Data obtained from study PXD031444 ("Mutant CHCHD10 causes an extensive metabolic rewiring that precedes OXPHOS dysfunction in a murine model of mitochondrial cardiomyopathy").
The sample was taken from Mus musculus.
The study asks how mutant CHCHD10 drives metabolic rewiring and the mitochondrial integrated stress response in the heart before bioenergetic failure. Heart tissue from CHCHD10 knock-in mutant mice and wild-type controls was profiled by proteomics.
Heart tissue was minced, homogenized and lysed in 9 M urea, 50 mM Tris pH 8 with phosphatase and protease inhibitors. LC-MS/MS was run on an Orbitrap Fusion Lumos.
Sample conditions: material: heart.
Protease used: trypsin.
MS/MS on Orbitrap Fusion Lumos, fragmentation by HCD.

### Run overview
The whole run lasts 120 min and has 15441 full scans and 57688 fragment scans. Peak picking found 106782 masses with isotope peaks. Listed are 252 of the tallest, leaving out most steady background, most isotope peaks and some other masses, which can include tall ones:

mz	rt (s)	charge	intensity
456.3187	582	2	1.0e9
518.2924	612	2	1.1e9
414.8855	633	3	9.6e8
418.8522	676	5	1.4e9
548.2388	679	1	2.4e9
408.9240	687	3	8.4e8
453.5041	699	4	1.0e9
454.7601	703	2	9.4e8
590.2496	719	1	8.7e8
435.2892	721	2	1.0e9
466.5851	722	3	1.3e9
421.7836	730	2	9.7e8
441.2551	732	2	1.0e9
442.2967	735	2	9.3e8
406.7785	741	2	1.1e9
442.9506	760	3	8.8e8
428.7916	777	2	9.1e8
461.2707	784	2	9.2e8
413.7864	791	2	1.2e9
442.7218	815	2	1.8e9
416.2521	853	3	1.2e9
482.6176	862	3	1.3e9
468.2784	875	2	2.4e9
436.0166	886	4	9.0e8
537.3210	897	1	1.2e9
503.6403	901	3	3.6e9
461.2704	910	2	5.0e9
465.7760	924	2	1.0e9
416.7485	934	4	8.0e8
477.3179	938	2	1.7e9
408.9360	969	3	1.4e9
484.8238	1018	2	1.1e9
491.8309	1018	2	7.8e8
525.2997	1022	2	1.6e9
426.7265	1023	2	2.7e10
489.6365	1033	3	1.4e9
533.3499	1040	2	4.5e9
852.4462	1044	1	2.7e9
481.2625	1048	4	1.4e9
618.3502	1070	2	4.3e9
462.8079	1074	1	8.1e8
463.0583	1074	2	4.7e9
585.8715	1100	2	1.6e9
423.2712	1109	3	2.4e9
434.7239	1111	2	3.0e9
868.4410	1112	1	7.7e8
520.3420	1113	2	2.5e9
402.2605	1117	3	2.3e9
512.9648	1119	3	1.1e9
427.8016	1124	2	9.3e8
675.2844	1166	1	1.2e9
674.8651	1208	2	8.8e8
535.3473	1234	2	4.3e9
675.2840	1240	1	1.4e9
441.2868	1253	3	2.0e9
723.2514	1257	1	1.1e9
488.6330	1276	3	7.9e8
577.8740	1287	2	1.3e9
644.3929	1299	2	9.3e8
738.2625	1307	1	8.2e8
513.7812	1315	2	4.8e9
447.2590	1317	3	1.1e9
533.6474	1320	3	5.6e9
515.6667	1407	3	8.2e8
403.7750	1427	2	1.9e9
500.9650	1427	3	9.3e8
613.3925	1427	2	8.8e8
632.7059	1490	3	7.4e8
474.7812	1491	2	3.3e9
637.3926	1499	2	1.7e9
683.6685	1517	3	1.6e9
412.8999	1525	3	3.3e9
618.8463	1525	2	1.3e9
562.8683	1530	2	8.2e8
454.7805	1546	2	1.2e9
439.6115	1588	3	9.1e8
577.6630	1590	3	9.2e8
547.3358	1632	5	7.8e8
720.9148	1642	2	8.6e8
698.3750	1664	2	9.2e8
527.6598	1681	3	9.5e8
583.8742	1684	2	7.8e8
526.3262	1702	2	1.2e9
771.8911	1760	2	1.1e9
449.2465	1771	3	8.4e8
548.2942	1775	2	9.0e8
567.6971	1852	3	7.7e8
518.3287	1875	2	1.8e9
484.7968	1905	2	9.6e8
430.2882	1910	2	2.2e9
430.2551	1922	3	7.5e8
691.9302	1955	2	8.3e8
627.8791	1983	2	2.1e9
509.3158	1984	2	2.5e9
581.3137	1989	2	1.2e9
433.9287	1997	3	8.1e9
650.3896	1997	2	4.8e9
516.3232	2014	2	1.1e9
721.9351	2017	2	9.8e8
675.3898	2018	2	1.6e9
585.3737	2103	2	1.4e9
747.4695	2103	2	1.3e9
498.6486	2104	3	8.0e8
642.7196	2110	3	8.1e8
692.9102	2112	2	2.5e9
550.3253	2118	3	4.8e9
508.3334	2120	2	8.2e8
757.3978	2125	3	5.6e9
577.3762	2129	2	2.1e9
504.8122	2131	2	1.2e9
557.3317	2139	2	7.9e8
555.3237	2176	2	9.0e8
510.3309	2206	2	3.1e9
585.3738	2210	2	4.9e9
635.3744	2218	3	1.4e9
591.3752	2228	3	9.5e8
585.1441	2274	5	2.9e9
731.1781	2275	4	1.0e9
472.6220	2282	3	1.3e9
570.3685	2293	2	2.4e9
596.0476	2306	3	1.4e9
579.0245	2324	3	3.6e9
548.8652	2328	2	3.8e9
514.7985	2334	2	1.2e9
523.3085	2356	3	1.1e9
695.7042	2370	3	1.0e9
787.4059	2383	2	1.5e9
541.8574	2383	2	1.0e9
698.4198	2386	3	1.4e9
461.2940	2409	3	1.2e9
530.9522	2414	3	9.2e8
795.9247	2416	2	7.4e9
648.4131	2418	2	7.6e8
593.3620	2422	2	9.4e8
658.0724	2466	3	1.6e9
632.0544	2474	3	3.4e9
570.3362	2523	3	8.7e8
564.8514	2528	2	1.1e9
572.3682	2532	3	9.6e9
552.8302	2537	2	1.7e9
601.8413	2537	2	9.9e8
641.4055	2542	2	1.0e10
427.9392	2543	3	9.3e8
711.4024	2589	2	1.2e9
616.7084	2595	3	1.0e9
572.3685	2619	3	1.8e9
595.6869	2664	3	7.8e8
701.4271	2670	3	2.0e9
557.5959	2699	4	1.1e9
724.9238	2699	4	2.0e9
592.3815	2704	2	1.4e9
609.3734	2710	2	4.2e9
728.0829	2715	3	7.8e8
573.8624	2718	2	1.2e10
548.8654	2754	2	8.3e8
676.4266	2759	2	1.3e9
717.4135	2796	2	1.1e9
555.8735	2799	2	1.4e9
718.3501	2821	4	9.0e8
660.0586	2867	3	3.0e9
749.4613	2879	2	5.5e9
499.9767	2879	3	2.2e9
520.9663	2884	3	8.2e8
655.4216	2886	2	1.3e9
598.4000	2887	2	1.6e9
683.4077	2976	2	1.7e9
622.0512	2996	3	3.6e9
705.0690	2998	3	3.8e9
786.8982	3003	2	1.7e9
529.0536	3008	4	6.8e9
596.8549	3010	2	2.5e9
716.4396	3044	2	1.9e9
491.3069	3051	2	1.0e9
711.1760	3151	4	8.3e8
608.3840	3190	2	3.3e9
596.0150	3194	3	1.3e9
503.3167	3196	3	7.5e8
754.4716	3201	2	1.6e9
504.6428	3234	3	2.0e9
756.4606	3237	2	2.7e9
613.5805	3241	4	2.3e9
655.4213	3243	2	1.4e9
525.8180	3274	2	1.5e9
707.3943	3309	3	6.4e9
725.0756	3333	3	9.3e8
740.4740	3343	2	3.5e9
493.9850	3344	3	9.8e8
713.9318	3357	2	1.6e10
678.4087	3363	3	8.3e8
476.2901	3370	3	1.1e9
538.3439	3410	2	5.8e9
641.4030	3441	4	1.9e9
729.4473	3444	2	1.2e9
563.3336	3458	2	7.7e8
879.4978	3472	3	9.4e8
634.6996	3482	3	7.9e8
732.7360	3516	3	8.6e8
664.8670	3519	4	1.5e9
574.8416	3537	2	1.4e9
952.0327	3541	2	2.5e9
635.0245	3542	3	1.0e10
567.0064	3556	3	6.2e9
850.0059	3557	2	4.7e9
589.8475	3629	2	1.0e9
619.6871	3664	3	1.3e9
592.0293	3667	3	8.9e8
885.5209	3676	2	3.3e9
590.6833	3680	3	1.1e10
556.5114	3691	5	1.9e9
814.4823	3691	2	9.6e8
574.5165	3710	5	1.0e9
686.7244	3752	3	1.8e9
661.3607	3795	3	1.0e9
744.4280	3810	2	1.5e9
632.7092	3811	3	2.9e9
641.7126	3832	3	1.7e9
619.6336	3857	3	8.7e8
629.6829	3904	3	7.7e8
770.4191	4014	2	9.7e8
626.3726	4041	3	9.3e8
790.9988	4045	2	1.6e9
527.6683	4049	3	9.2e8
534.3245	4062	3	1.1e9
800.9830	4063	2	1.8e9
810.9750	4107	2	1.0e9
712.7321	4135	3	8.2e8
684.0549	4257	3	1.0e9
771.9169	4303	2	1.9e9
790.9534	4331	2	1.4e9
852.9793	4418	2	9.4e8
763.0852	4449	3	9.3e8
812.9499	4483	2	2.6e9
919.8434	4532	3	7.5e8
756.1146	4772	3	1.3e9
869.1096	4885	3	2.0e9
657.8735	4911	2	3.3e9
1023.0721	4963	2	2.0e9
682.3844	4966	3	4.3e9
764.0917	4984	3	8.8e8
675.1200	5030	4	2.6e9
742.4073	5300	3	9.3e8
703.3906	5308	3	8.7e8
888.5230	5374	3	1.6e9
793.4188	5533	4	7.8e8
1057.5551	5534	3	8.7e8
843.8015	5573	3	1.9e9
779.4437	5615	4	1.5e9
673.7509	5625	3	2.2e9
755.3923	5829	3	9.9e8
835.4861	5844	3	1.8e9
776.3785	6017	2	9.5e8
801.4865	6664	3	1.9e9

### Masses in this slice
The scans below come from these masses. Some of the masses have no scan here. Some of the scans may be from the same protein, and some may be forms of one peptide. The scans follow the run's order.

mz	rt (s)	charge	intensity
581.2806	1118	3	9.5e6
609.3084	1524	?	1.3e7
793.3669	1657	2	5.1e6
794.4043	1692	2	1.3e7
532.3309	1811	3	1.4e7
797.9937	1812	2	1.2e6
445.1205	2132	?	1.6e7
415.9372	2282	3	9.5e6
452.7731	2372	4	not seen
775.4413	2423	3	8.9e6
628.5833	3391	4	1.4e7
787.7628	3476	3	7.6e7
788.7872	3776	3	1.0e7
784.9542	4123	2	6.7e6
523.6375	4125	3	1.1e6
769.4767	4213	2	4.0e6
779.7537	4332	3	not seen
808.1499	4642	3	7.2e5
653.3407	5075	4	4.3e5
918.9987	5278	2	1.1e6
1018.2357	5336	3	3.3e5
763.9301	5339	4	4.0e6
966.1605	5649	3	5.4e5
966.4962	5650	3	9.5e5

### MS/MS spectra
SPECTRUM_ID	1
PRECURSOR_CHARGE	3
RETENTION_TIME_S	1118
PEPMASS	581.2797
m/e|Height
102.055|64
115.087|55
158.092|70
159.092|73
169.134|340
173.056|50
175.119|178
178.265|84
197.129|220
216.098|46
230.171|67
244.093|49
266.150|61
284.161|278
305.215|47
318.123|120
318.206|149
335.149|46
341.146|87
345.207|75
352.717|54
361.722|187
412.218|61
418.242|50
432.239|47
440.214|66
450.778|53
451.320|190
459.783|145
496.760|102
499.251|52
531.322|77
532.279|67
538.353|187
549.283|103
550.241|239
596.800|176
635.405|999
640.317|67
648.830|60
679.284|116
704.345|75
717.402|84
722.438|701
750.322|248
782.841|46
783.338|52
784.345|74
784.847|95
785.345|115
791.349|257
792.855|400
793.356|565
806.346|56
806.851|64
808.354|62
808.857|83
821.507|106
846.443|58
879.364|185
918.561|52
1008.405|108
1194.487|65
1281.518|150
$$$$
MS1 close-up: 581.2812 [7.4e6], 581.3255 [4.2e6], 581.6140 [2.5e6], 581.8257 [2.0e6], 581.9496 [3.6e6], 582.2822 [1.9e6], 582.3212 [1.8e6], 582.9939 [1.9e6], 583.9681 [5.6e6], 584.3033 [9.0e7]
Explained peaks:
ion	m/z
imm E	102.055
y1-17	158.092
imm W	159.092
y1	175.119
tag ion	305.215
y2-17	318.123
y2	335.149
b4^2	432.239
b5^2	496.760
b2-17	531.322
b6^2	532.279
y4	550.241
b7^2	596.800
b8^2	640.317
y5	679.284
b9^2	704.345
b3-17	717.402
y6	750.322
b4-17	846.443
y7	879.364
y8	1008.405
y9	1194.487
y10	1281.518
Match: (tmtpro)-RSWEEAESQC(cam)R (0.99)
From: Brevican core protein (Bcan, Q61361)

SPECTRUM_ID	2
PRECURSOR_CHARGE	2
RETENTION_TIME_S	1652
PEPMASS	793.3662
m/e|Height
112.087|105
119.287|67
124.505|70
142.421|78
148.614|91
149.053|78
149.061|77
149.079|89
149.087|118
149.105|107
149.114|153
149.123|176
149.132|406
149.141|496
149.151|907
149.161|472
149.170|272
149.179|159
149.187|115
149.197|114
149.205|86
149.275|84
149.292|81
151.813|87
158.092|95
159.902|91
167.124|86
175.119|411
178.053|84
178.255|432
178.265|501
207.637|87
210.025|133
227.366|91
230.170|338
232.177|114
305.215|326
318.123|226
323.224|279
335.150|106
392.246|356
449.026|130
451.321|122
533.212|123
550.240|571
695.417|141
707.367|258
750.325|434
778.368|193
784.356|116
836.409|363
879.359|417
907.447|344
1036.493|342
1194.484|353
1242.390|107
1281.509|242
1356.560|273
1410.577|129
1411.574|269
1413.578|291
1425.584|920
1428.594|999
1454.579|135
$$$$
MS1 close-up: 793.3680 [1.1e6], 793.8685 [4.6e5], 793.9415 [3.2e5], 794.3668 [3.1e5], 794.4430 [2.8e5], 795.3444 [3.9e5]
Relative to scan 1, this peptide measures about 156.10 Da lighter. The peaks in common include scan 1's y1, y2, y4, y6, y7 and y9.
Explained peaks:
ion	m/z
imm R-17	112.087
y1-17	158.092
y1	175.119
tag ion	305.215
y2-17	318.123
y2	335.150
b1	392.246
y4-17	533.212
y4	550.240
b3	707.367
y6	750.325
parent-18^2	784.356
b4	836.409
y7	879.359
b5	907.447
b6	1036.493
y9	1194.484
Match: (tmtpro)-SWEEAESQC(cam)R (0.99)
From: Brevican core protein (Bcan, Q61361)

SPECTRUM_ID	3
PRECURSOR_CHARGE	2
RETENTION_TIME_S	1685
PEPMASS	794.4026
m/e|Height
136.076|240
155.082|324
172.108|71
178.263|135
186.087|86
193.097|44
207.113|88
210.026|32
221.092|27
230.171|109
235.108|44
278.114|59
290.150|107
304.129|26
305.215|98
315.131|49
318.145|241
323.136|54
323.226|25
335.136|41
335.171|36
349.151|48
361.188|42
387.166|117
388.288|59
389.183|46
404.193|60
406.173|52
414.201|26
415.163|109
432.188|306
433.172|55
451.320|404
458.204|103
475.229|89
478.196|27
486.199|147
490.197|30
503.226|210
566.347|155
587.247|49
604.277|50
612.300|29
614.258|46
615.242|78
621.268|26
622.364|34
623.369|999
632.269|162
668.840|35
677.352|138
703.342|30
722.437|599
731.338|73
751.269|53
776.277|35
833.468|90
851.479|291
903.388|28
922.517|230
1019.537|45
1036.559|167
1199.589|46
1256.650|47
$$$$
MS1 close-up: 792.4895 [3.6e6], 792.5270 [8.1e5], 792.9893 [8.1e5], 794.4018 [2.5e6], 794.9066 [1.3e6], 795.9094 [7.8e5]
Explained peaks:
ion	m/z
imm Y	136.076
PG internal	155.082
NA internal	186.087
GY-28 internal	193.097
a2	207.113
GY internal	221.092
b2	235.108
YN internal	278.114
tag ion	305.215
NAE internal	315.131
PGY internal	318.145
GYN internal	335.136
YNA internal	349.151
a4	361.188
b4	389.183
GYNA internal	406.173
NAEV internal	414.201
PGYN internal	432.188
y1	451.320
YNAE internal	478.196
PGYNA internal	503.226
y2	566.347
y3	623.369
PGYNAE internal	632.269
y10-17^2	668.840
y10^2	677.352
y4	722.437
y5-18	833.468
y5	851.479
y6	922.517
y7-17	1019.537
y7	1036.559
y9	1256.650
Match: YAPGYNAEVGDK(tmtpro) (0.99)
From: NADH dehydrogenase [ubiquinone] 1 alpha subcomplex subunit 10, mitochondrial (Ndufa10, Q99LC3)

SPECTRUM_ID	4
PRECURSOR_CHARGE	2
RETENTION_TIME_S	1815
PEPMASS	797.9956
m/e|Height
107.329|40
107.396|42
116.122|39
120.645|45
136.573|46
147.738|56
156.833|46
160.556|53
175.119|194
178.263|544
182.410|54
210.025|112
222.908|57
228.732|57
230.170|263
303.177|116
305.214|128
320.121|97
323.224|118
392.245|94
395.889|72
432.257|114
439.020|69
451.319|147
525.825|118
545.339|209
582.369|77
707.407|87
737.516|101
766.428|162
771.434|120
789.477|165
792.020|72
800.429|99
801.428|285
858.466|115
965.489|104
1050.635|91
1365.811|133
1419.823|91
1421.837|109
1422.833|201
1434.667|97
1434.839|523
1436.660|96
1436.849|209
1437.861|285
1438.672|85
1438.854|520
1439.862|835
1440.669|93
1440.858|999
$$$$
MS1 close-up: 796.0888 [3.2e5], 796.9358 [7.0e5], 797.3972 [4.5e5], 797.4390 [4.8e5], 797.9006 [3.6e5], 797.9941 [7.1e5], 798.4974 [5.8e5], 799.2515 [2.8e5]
Explained peaks:
ion	m/z
y1	175.119
tag ion	305.214
y4	432.257
b4^2	525.825
y5	545.339
b5^2	582.369
b1	737.516
y7	771.434
parent-17^2	789.477
y8	858.466
b4	1050.635
Match: (tmtpro)-K(tmtpro)SPEIISGR (0.98)
From: Mitochondrial pyruvate carrier 1 (Mpc1, P63030)

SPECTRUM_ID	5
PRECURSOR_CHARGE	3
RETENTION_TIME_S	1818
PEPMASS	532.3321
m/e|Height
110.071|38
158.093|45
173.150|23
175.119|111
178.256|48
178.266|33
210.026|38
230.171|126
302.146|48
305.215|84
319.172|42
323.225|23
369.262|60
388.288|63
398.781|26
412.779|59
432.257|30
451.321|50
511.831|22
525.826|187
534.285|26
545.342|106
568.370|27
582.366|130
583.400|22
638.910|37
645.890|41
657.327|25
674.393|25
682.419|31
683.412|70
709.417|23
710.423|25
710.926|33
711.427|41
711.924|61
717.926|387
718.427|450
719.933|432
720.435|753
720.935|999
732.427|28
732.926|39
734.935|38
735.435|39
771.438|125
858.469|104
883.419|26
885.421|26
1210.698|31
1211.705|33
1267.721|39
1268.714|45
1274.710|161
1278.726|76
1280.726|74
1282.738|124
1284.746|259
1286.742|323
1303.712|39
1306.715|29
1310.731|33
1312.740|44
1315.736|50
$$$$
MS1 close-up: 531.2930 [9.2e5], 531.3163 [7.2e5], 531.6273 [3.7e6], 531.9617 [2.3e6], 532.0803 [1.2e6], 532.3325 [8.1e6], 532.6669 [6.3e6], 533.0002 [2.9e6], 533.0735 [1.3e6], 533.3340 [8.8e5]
The same neutral mass as scan 4, at another charge and at about the same time. Shared peaks include that scan's b4^2, b5^2, y1, y4, y5, y7 and y8.
Explained peaks:
ion	m/z
y1-17	158.093
y1	175.119
y3-17	302.146
tag ion	305.215
y3	319.172
b1^2	369.262
b2^2	412.779
y4	432.257
b4^2	525.826
y5	545.342
b5^2	582.366
b6^2	638.910
b7^2	682.419
y7	771.438
y8	858.469
Match: (tmtpro)-K(tmtpro)SPEIISGR (0.99)
From: Mitochondrial pyruvate carrier 1 (Mpc1, P63030)

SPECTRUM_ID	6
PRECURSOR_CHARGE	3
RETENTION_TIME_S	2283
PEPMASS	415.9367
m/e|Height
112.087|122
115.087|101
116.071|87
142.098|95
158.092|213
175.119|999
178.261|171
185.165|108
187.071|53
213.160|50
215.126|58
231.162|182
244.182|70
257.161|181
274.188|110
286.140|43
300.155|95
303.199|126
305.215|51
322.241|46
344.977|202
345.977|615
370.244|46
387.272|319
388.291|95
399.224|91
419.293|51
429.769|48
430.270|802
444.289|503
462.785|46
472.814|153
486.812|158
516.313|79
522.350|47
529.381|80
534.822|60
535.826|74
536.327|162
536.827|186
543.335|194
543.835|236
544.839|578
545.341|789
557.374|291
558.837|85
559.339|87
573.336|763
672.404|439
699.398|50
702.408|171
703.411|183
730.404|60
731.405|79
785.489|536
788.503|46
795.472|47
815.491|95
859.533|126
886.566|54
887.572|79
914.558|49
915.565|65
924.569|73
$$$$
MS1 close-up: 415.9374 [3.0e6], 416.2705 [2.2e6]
Explained peaks:
ion	m/z
imm R-17	112.087
y1-17	158.092
y1	175.119
LV-28 internal	185.165
GE internal	187.071
LV internal	213.160
b1^2	231.162
y2-17	257.161
y2	274.188
VGE internal	286.140
GEI internal	300.155
tag ion	305.215
y3-17	370.244
y3	387.272
LVGE internal	399.224
b5^2	430.270
b6^2	486.812
y4	516.313
b2-17	557.374
y5	573.336
y6	672.404
y7	785.489
b5	859.533
Match: (tmtpro)-RLVGEIVR (0.99)
From: Nucleoside diphosphate kinase 3 (Nme3, Q9WV85)

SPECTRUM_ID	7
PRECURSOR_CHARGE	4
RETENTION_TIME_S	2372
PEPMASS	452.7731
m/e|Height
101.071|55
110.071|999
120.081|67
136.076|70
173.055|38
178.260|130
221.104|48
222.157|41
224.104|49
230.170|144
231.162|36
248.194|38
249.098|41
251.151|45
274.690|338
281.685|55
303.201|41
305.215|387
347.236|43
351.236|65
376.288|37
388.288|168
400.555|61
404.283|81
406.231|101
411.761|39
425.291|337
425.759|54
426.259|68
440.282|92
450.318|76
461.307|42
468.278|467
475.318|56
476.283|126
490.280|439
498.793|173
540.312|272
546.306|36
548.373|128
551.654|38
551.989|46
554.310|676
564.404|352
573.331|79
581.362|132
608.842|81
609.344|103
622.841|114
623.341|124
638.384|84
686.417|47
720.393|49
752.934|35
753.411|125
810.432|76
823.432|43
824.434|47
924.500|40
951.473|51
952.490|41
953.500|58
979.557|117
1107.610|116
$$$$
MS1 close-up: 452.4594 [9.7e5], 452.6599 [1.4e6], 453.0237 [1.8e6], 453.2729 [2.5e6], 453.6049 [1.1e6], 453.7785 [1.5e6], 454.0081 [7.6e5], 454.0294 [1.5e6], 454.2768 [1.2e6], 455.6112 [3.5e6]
Explained peaks:
ion	m/z
imm Q	101.071
imm H	110.071
imm F	120.081
b1^2	231.162
tag ion	305.215
y3^2	351.236
b4^2	425.759
b5^2	490.280
b6^2	554.310
y2	564.404
b2-17	573.331
b7^2	622.841
b7^2 M+1	623.341
b3-17	686.417
b5	979.557
b6	1107.610
Match: (tmtpro)-REIFEQHLK(tmtpro) (0.99)
From: Mitochondrial inner membrane m-AAA protease component paraplegin (Spg7, Q3ULF4)

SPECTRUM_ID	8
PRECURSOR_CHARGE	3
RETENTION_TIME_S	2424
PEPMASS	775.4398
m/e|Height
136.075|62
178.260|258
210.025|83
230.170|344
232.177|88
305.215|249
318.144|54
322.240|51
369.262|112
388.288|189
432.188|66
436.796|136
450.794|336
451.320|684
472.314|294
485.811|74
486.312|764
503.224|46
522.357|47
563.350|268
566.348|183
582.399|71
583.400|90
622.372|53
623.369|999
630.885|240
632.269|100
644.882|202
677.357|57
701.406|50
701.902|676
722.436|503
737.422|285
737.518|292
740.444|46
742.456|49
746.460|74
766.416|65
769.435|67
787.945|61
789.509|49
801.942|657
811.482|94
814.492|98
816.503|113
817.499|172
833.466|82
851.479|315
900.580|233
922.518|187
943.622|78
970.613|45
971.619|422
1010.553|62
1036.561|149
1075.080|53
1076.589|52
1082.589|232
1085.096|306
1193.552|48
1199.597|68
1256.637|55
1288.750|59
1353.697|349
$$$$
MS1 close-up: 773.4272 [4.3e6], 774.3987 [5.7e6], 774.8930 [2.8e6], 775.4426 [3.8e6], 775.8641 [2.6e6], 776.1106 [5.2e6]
Compared with scan 3, the neutral mass is about 736.51 Da heavier. Recurring here: scan 3's y2, y3, y4, y5, y6, y7, y9 and y10^2. Moved by the same mass: that scan's b2 to 971.619 (b3 here).
Explained peaks:
ion	m/z
imm Y	136.075
tag ion	305.215
PGY internal	318.144
b1^2	369.262
PGYN internal	432.188
b2^2	450.794
y1	451.320
b3^2	486.312
PGYNA internal	503.224
b5^2	563.350
y2	566.348
y3	623.369
PGYNAE internal	632.269
b6^2	644.882
y10^2	677.357
b7^2	701.902
y4	722.436
b8^2	737.422
b1	737.518
parent-18^3	769.435
b9^2	801.942
y5-18	833.466
y5	851.479
b2	900.580
y6	922.518
a3	943.622
b3	971.619
y7	1036.561
y9	1256.637
b6	1288.750
y10	1353.697
Match: (tmtpro)-K(tmtpro)YAPGYNAEVGDK(tmtpro) (0.99)
From: NADH dehydrogenase [ubiquinone] 1 alpha subcomplex subunit 10, mitochondrial (Ndufa10, Q99LC3)

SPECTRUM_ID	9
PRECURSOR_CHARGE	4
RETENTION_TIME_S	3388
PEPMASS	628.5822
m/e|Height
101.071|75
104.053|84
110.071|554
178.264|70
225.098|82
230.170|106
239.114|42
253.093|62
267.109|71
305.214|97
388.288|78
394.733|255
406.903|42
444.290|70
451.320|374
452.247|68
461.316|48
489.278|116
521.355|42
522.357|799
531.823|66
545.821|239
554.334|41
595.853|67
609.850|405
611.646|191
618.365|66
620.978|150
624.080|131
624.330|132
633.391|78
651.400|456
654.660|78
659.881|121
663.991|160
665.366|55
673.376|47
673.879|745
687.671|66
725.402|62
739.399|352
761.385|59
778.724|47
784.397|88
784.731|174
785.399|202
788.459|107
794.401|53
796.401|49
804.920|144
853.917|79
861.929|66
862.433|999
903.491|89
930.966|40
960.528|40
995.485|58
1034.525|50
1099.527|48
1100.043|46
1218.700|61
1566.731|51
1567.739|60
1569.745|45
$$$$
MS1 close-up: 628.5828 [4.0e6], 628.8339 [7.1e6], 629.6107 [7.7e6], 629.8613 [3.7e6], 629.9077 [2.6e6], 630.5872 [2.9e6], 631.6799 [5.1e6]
Explained peaks:
ion	m/z
imm Q	101.071
imm M	104.053
imm H	110.071
DH-28 internal	225.098
HE-28 internal	239.114
DH internal	253.093
HE internal	267.109
tag ion	305.214
y4^2	394.733
y1	451.320
y5^2	452.247
b1	461.316
b6^2	489.278
y2	522.357
b7^2	545.821
b8^2	609.850
b13^3	620.978
parent-18^4	624.080
parent-17^4	624.330
y3-18	633.391
y3	651.400
b14^3	663.991
b9-17^2	665.366
b9^2	673.879
b15^3	687.671
b10^2	739.399
y4	788.459
y11^2	796.401
b11^2	804.920
b12-17^2	853.917
b12^2	862.433
y5	903.491
b13^2	930.966
b6-17	960.528
b14^2	995.485
y6	1034.525
b8	1218.700
Match: (tmtpro)-RPFSQGLQQMMDHEAK(tmtpro) (0.99)
From: Mitochondrial inner membrane m-AAA protease component paraplegin (Spg7, Q3ULF4)

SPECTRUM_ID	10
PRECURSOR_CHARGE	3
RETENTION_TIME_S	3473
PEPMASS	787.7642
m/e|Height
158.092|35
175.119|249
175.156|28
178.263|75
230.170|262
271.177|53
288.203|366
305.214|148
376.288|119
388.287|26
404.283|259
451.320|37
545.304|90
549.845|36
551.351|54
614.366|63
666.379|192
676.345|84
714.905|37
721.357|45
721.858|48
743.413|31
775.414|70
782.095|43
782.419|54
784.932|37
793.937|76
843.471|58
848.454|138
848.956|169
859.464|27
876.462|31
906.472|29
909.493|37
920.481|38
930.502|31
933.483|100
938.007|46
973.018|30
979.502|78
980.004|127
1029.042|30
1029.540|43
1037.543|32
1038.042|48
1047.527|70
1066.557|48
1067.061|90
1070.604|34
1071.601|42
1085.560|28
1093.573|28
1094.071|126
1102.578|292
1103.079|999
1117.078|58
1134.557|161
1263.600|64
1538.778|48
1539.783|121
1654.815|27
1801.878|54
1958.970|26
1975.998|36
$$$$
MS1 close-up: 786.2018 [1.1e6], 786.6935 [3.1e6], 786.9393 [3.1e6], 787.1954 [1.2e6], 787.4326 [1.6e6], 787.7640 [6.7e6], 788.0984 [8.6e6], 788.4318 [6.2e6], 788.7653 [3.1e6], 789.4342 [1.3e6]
Explained peaks:
ion	m/z
y1-17	158.092
y1	175.119
y2-17	271.177
y2	288.203
tag ion	305.214
a1	376.288
b1	404.283
y5	545.304
b4^2	549.845
b2	551.351
b5^2	614.366
b3	666.379
y6	676.345
b7^2	714.905
b8^2	743.413
y7	775.414
b9-18^2	784.932
b9^2	793.937
b10^2	843.471
y13^2	848.454
y13^2 M+1	848.956
y8	876.462
y9	933.483
b13^2	973.018
y15^2	979.502
y15^2 M+1	980.004
b14^2	1037.543
b14^2 M+1	1038.042
y10	1047.527
y11	1134.557
y12	1263.600
Match: (tmtpro)-VFDK(tmtpro)ESNGTVMGAELR (0.99)
From: Myosin light chain 4 (Myl4, P09541)

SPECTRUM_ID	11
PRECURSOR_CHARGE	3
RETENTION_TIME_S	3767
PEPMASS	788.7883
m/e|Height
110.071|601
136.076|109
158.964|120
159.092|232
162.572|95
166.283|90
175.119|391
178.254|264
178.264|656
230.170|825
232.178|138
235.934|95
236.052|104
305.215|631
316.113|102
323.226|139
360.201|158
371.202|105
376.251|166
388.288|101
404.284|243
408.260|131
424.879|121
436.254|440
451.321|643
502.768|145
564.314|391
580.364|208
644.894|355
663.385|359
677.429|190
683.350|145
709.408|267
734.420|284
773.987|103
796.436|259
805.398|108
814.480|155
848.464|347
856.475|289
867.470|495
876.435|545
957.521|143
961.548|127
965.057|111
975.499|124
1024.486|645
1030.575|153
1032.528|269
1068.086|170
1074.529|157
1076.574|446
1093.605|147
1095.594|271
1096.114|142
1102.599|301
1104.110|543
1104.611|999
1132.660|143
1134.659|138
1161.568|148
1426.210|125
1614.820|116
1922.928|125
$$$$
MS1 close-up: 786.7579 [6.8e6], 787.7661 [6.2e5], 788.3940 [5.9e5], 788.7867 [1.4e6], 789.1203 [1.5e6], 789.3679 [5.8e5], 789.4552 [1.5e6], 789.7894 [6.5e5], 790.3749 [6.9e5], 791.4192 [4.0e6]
Explained peaks:
ion	m/z
tag ion	305.215
a1	408.260
b1	436.254
y1	451.321
b2	564.314
y2	580.364
y5^2	644.894
b3	663.385
y3	709.408
b4	734.420
b5	848.464
y4	856.475
b11^2	957.521
b6	961.548
y11^2	965.057
b7	1076.574
Match: (tmtpro)-MQVANIDK(tmtpro)FEEK(tmtpro) (0.99)
From: Mitochondrial inner membrane m-AAA protease component paraplegin (Spg7, Q3ULF4)

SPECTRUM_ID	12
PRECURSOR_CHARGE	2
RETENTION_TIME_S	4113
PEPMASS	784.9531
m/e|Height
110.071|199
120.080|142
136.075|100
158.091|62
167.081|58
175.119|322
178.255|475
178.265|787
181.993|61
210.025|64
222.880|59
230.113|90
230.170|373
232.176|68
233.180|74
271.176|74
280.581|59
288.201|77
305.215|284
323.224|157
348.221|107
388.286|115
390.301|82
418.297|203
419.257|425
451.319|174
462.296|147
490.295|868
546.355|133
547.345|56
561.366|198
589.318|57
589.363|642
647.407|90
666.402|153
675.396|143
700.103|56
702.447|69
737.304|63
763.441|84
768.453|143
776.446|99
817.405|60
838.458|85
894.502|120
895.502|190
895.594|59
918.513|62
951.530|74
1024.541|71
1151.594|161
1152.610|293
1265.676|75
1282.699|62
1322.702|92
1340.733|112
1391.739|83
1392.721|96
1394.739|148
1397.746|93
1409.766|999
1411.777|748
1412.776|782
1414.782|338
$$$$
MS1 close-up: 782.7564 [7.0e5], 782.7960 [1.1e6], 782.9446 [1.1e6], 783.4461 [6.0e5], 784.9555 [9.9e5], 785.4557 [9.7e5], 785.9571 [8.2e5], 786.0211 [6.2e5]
Explained peaks:
ion	m/z
imm Y	136.075
y1-17	158.091
y1	175.119
y2-17	271.176
y2	288.201
tag ion	305.215
a1	390.301
b1	418.297
b2	546.355
a3	647.407
b3	675.396
b4	838.458
y7	894.502
y9	1151.594
Match: (tmtpro)-LQEYTQTILR (0.90)
From: Calretinin (Calb2, Q08331)

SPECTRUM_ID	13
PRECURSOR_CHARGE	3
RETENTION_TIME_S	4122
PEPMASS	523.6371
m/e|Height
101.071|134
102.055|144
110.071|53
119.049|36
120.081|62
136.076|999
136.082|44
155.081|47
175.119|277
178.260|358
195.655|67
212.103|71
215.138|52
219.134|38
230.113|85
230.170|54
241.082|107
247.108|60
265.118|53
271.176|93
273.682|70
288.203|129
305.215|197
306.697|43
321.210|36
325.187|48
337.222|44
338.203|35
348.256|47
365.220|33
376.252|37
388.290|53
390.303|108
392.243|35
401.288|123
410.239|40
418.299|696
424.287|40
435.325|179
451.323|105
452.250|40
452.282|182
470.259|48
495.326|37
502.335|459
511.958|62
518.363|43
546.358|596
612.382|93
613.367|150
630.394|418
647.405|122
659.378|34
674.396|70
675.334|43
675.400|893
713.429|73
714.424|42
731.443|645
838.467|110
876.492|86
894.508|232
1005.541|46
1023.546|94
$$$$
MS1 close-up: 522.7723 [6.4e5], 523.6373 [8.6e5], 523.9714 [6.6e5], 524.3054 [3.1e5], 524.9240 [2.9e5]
Same neutral mass as scan 12, in a different charge state and at about the same time. The peaks in common include that scan's b1, b2, b3, b4, y1, y2 and y7.
Explained peaks:
ion	m/z
imm Q	101.071
imm E	102.055
imm Y	136.076
y1	175.119
TQ-18 internal	212.103
TI internal	215.138
TQ internal	230.113
YT-18 internal	247.108
YT internal	265.118
y2-17	271.176
y2	288.203
tag ion	305.215
y5-18^2	306.697
a1	390.303
y3	401.288
b1	418.299
y4	502.335
a2	518.363
b2	546.358
y5-18	612.382
y5-17	613.367
y5	630.394
a3	647.405
b3	675.400
y6-18	713.429
y6	731.443
b4	838.467
y7-18	876.492
y7	894.508
y8-18	1005.541
y8	1023.546
Match: (tmtpro)-LQEYTQTILR (0.99)
From: Calretinin (Calb2, Q08331)

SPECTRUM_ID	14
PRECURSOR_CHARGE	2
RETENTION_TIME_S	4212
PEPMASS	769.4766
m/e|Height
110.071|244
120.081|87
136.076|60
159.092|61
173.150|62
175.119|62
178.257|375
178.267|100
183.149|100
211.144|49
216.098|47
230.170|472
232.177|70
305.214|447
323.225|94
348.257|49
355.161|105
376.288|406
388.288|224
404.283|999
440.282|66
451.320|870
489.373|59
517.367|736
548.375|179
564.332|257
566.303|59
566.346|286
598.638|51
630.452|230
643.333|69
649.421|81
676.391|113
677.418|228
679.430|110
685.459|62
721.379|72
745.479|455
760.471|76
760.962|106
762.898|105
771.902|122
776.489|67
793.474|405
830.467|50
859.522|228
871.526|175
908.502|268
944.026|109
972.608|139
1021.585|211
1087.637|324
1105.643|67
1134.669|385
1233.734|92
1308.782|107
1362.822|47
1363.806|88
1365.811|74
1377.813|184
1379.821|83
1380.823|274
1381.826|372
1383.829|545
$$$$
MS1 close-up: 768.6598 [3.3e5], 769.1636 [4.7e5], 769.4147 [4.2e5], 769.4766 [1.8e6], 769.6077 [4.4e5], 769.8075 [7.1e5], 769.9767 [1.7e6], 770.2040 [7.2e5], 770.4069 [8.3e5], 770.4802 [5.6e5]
Explained peaks:
ion	m/z
tag ion	305.214
a1	376.288
b1	404.283
y1	451.320
a2	489.373
b2	517.367
y2	566.346
b3	630.452
y3	679.430
b4	745.479
parent-18^2	760.471
parent-17^2	760.962
y4	793.474
b5	859.522
y5	908.502
b6	972.608
y6	1021.585
b7	1087.637
y7	1134.669
Match: (tmtpro)-VLLDNLDK(tmtpro) (0.99)
From: Mitochondrial inner membrane m-AAA protease component paraplegin (Spg7, Q3ULF4)

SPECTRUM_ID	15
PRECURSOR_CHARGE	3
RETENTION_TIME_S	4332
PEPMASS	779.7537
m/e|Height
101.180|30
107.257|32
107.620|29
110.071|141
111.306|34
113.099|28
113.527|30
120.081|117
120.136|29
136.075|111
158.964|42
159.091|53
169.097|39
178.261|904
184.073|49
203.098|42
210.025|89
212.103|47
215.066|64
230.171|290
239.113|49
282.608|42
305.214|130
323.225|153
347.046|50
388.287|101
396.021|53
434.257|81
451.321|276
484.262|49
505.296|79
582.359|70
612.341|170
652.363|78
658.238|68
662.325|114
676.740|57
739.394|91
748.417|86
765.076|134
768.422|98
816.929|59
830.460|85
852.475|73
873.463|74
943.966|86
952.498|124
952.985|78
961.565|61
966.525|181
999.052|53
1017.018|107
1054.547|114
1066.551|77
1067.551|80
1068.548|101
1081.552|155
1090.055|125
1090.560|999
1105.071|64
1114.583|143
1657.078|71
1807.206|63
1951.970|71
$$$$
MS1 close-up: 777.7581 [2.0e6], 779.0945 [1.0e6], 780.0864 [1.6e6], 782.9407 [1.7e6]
Explained peaks:
ion	m/z
imm F	120.081
tag ion	305.214
b1	434.257
y1	451.321
b2	505.296
y2	582.359
y8^2	612.341
b3	652.363
b4	739.394
y4	768.422
b5	852.475
b14^2	943.966
y14^2	952.498
y6	966.525
b7	1114.583
Match: (tmtpro)-EAFSLFDRTPTGEMK(tmtpro) (0.99)
From: Myosin light chain 4 (Myl4, P09541)

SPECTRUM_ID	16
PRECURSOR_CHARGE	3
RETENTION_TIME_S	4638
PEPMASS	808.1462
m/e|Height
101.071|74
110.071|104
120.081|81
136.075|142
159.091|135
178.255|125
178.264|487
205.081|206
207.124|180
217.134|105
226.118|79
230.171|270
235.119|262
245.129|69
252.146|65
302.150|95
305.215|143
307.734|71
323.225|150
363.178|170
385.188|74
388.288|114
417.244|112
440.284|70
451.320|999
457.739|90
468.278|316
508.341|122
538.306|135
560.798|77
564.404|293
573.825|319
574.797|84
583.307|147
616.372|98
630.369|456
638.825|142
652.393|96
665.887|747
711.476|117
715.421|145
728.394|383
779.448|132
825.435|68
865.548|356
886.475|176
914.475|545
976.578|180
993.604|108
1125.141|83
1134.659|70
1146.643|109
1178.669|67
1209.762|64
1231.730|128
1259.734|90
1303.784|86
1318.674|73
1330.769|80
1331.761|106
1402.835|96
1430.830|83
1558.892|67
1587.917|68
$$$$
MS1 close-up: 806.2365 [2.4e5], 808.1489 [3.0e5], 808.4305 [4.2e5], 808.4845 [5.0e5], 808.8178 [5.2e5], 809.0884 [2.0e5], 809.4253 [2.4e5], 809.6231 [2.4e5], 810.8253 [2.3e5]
Explained peaks:
ion	m/z
imm Q	101.071
imm F	120.081
PF-28 internal	217.134
PF internal	245.129
GPF internal	302.150
tag ion	305.215
b5^2	417.244
y1	451.320
b7^2	538.306
y2	564.404
b8^2	573.825
b9^2	630.369
b10^2	665.887
y3	711.476
b11^2	715.421
b12^2	779.448
y5	865.548
y6-17	976.578
y6	993.604
b8	1146.643
a9	1231.730
b9	1259.734
b10	1330.769
b10 M+1	1331.761
Match: (tmtpro)-GSRVEIEAIAVQGPFIK(tmtpro) (0.99)
From: 2-iminobutanoate/2-iminopropanoate deaminase (Rida, P52760)

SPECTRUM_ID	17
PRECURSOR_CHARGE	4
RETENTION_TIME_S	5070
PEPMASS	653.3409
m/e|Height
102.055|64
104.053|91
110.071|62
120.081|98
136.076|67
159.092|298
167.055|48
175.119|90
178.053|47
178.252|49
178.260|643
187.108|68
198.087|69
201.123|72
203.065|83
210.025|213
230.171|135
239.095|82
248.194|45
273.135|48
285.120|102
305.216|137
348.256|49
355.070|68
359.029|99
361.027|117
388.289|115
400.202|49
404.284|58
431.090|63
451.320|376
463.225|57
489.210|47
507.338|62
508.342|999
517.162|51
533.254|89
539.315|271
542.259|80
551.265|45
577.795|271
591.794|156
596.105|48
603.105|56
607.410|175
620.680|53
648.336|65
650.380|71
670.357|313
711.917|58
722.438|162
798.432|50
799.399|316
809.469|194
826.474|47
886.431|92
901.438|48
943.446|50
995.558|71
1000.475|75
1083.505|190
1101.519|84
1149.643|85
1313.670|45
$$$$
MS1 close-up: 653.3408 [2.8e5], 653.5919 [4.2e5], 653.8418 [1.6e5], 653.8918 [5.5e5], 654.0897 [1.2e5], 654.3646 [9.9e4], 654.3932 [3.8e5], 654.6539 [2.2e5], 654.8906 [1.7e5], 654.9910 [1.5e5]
Explained peaks:
ion	m/z
imm E	102.055
imm M	104.053
imm F	120.081
imm W	159.092
TV internal	201.123
SD internal	203.065
tag ion	305.216
y1	451.320
STNW internal	489.210
y2	508.342
b2	539.315
y3	607.410
b3	670.357
y4	722.438
b4	799.399
y5	809.469
b5	886.431
b6	943.446
y6	995.558
b7	1000.475
b8-18	1083.505
b8	1101.519
b10	1313.670
Match: (tmtpro)-SFMESGGTVLSTNWSDVGK(tmtpro) (0.99)
From: Protein SGT1 homolog (Sugt1, Q9CX34)

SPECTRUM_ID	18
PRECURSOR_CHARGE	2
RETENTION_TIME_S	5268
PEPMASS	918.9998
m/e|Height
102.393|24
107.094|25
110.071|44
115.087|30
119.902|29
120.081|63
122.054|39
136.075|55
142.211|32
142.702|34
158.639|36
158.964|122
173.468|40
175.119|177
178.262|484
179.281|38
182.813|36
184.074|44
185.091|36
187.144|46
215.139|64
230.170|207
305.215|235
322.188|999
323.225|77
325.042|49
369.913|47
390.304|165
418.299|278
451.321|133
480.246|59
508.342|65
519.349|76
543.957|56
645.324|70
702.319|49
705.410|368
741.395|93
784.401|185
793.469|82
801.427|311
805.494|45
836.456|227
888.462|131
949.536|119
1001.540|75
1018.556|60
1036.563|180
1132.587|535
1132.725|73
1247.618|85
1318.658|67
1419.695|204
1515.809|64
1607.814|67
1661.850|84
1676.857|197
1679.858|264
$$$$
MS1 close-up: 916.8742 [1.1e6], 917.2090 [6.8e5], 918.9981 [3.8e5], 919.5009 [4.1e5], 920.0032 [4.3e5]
Explained peaks:
ion	m/z
imm F	120.081
y1	175.119
SP internal	185.091
tag ion	305.215
y2	322.188
a1	390.304
b1	418.299
PPLGD internal	480.246
b2	519.349
b4	705.410
y7-17	784.401
y7	801.427
b5	836.456
y8	888.462
b6	949.536
y9	1001.540
b7-18	1018.556
b7	1036.563
y10	1132.587
y11	1247.618
y12	1318.658
y13	1419.695
b12	1515.809
Match: (tmtpro)-LTADMISPPLGDFR (0.99)
From: Cdc42 effector protein 1 (Cdc42ep1, Q91W92)

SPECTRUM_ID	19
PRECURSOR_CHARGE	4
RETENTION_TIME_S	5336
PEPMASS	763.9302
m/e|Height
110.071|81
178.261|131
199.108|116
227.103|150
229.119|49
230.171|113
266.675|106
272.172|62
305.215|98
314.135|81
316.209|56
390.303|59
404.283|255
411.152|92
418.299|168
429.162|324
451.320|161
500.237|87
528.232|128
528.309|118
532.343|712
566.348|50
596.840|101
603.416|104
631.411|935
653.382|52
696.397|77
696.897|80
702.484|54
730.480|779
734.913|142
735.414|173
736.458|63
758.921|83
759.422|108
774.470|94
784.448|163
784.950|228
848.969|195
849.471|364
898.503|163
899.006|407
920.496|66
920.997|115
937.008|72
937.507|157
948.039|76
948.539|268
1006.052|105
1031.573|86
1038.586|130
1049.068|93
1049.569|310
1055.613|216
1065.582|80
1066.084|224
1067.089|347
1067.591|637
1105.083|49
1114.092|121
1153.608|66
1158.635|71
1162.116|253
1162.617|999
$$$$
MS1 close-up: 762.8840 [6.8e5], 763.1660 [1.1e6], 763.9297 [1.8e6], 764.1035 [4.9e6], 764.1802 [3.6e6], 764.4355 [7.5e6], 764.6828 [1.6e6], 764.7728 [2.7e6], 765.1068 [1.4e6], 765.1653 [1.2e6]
Explained peaks:
ion	m/z
imm H	110.071
PE-28 internal	199.108
PE internal	227.103
VE internal	229.119
y2	272.172
tag ion	305.215
PES internal	314.135
b1	404.283
PESD internal	429.162
PESDV internal	528.232
y10^2	528.309
b2	532.343
y11^2	596.840
a3	603.416
b3	631.411
y12^2	653.382
a4	702.484
b4	730.480
y13^2	734.913
y13^2 M+1	735.414
parent-18^4	759.422
y14^2	784.448
y14^2 M+1	784.950
y15^2	848.969
y15^2 M+1	849.471
y16^2	898.503
y17^2	948.039
y10-17	1038.586
y19^2	1049.068
y10	1055.613
y20-17^2	1105.083
y21-17^2	1153.608
b8	1158.635
y21^2	1162.116
Match: (tmtpro)-VQVVPESDVVEVYLHPGAVVFGRPR (0.99)
From: Mitochondrial inner membrane m-AAA protease component paraplegin (Spg7, Q3ULF4)

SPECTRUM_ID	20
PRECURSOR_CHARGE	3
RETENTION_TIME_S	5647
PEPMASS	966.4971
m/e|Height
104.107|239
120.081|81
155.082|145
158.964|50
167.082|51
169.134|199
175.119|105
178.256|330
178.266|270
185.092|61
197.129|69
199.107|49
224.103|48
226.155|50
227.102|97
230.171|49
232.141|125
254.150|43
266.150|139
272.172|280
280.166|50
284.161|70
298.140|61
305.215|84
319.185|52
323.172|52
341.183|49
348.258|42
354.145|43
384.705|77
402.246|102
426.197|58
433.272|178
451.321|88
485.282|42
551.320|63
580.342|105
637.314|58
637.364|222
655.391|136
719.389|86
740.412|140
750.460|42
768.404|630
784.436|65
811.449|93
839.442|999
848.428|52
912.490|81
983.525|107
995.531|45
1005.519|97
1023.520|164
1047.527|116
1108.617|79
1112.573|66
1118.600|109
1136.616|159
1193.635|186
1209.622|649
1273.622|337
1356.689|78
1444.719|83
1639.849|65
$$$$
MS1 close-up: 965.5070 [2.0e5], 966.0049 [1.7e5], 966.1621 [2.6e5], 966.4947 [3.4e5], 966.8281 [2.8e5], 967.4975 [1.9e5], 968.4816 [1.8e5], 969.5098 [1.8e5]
Explained peaks:
ion	m/z
imm F	120.081
GP internal	155.082
PS-18 internal	167.082
PV-28 internal	169.134
y1	175.119
PS internal	185.092
PV internal	197.129
PE-28 internal	199.107
PE internal	227.102
y2	232.141
GPV internal	254.150
PVS-18 internal	266.150
PVS internal	284.161
PEA internal	298.140
tag ion	305.215
y6-17^2	323.172
GPVS internal	341.183
y4	402.246
PEAQ internal	426.197
b1	433.272
y5-64	485.282
PSIGPV internal	551.320
b2	580.342
y12^2	637.314
b3	637.364
y7-64	655.391
y7	719.389
a4	740.412
b4	768.404
y8-64	784.436
a5	811.449
b5	839.442
y8	848.428
y9-64	912.490
y10-64	983.525
a7	995.531
b7-18	1005.519
b7	1023.520
y10	1047.527
a8	1108.617
y11-64	1112.573
b8-18	1118.600
b8	1136.616
b9	1193.635
y12-64	1209.622
y12	1273.622
y13-64	1356.689
y16-64	1639.849
Match: (tmtpro)-QFGMAPSIGPVSFPEAQEGLM(ox)GIGR picked at isotope +1 (0.99)
From: Mitochondrial inner membrane m-AAA protease component paraplegin (Spg7, Q3ULF4)

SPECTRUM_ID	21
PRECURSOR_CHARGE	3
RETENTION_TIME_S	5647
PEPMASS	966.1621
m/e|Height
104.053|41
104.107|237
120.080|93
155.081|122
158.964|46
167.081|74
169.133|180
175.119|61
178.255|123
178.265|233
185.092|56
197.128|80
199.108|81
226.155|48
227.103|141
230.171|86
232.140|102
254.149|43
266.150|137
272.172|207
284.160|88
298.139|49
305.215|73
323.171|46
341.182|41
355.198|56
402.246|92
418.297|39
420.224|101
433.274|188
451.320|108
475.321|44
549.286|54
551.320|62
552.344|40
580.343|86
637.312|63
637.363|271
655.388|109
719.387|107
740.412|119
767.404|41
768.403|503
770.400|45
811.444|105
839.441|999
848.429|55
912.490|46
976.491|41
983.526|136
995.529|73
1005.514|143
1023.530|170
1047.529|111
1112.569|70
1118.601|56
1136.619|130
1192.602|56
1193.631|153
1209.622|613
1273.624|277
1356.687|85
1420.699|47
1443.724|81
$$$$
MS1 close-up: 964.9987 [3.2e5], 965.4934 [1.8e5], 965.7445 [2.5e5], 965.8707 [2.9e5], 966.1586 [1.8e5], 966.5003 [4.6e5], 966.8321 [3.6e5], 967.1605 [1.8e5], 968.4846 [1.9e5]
Explained peaks:
ion	m/z
imm M	104.053
imm F	120.080
GP internal	155.081
PS-18 internal	167.081
PV-28 internal	169.133
y1	175.119
PS internal	185.092
PV internal	197.128
PE-28 internal	199.108
PE internal	227.103
y2	232.140
GPV internal	254.149
PVS-18 internal	266.150
PVS internal	284.160
PEA internal	298.139
tag ion	305.215
y6-17^2	323.171
GPVS internal	341.182
PSIG internal	355.198
y4	402.246
b1	433.274
y5	549.286
PSIGPV internal	551.320
a2	552.344
b2	580.343
y12^2	637.312
b3	637.363
y7-64	655.388
y7	719.387
a4	740.412
b4	768.403
a5	811.444
b5	839.441
y8	848.429
y9-64	912.490
y9	976.491
y10-64	983.526
a7	995.529
b7-18	1005.514
b7	1023.530
y10	1047.529
y11-64	1112.569
b8-18	1118.601
b8	1136.619
b9	1193.631
y12-64	1209.622
y12	1273.624
y13-64	1356.687
y13	1420.699
y14-64	1443.724
Match: (tmtpro)-QFGMAPSIGPVSFPEAQEGLM(ox)GIGR (0.99)
From: Mitochondrial inner membrane m-AAA protease component paraplegin (Spg7, Q3ULF4)

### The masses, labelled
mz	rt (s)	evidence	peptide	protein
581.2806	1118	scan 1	(tmtpro)-RSWEEAESQC(cam)R	Bcan
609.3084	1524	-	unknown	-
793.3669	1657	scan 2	(tmtpro)-SWEEAESQC(cam)R	Bcan
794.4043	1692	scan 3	YAPGYNAEVGDK(tmtpro)	Ndufa10
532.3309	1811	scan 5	(tmtpro)-K(tmtpro)SPEIISGR	Mpc1
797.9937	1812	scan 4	(tmtpro)-K(tmtpro)SPEIISGR	Mpc1
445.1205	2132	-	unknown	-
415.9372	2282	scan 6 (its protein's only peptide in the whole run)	(tmtpro)-RLVGEIVR	Nme3 (rests on one peptide)
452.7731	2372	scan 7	(tmtpro)-REIFEQHLK(tmtpro)	Spg7
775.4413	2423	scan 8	(tmtpro)-K(tmtpro)YAPGYNAEVGDK(tmtpro)	Ndufa10
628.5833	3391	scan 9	(tmtpro)-RPFSQGLQQMMDHEAK(tmtpro)	Spg7
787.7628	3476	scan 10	(tmtpro)-VFDK(tmtpro)ESNGTVMGAELR	Myl4
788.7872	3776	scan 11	(tmtpro)-MQVANIDK(tmtpro)FEEK(tmtpro)	Spg7
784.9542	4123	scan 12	(tmtpro)-LQEYTQTILR	Calb2
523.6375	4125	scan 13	(tmtpro)-LQEYTQTILR	Calb2
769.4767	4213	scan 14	(tmtpro)-VLLDNLDK(tmtpro)	Spg7
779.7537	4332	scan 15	(tmtpro)-EAFSLFDRTPTGEMK(tmtpro)	Myl4
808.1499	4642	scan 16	(tmtpro)-GSRVEIEAIAVQGPFIK(tmtpro)	Rida
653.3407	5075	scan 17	(tmtpro)-SFMESGGTVLSTNWSDVGK(tmtpro)	Sugt1
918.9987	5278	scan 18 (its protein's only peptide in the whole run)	(tmtpro)-LTADMISPPLGDFR	Cdc42ep1 (rests on one peptide)
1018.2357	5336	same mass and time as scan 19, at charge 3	(tmtpro)-VQVVPESDVVEVYLHPGAVVFGRPR	Spg7
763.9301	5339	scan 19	(tmtpro)-VQVVPESDVVEVYLHPGAVVFGRPR	Spg7
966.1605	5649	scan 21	(tmtpro)-QFGMAPSIGPVSFPEAQEGLM(ox)GIGR	Spg7
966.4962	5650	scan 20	(tmtpro)-QFGMAPSIGPVSFPEAQEGLM(ox)GIGR picked at isotope +1	Spg7

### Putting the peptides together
- Scans 1 and 2: 2 peptides of Brevican core protein (Bcan, Q61361). These scans cover residues 683-693 of its 883 residues.
- Scans 3 and 8: 2 peptides of NADH dehydrogenase [ubiquinone] 1 alpha subcomplex subunit 10, mitochondrial (Ndufa10, Q99LC3). These scans cover residues 338-350 of its 355 residues.
- Scans 7, 9, 11, 14, 19, 20 and 21: 6 peptides of Mitochondrial inner membrane m-AAA protease component paraplegin (Spg7, Q3ULF4). These scans cover residues 183-207, 214-225, 486-494, 664-704 and 717-724 of its 781 residues.
- Scans 10 and 15: 2 peptides of Myosin light chain 4 (Myl4, P09541). These scans cover residues 54-68 and 137-152 of its 193 residues.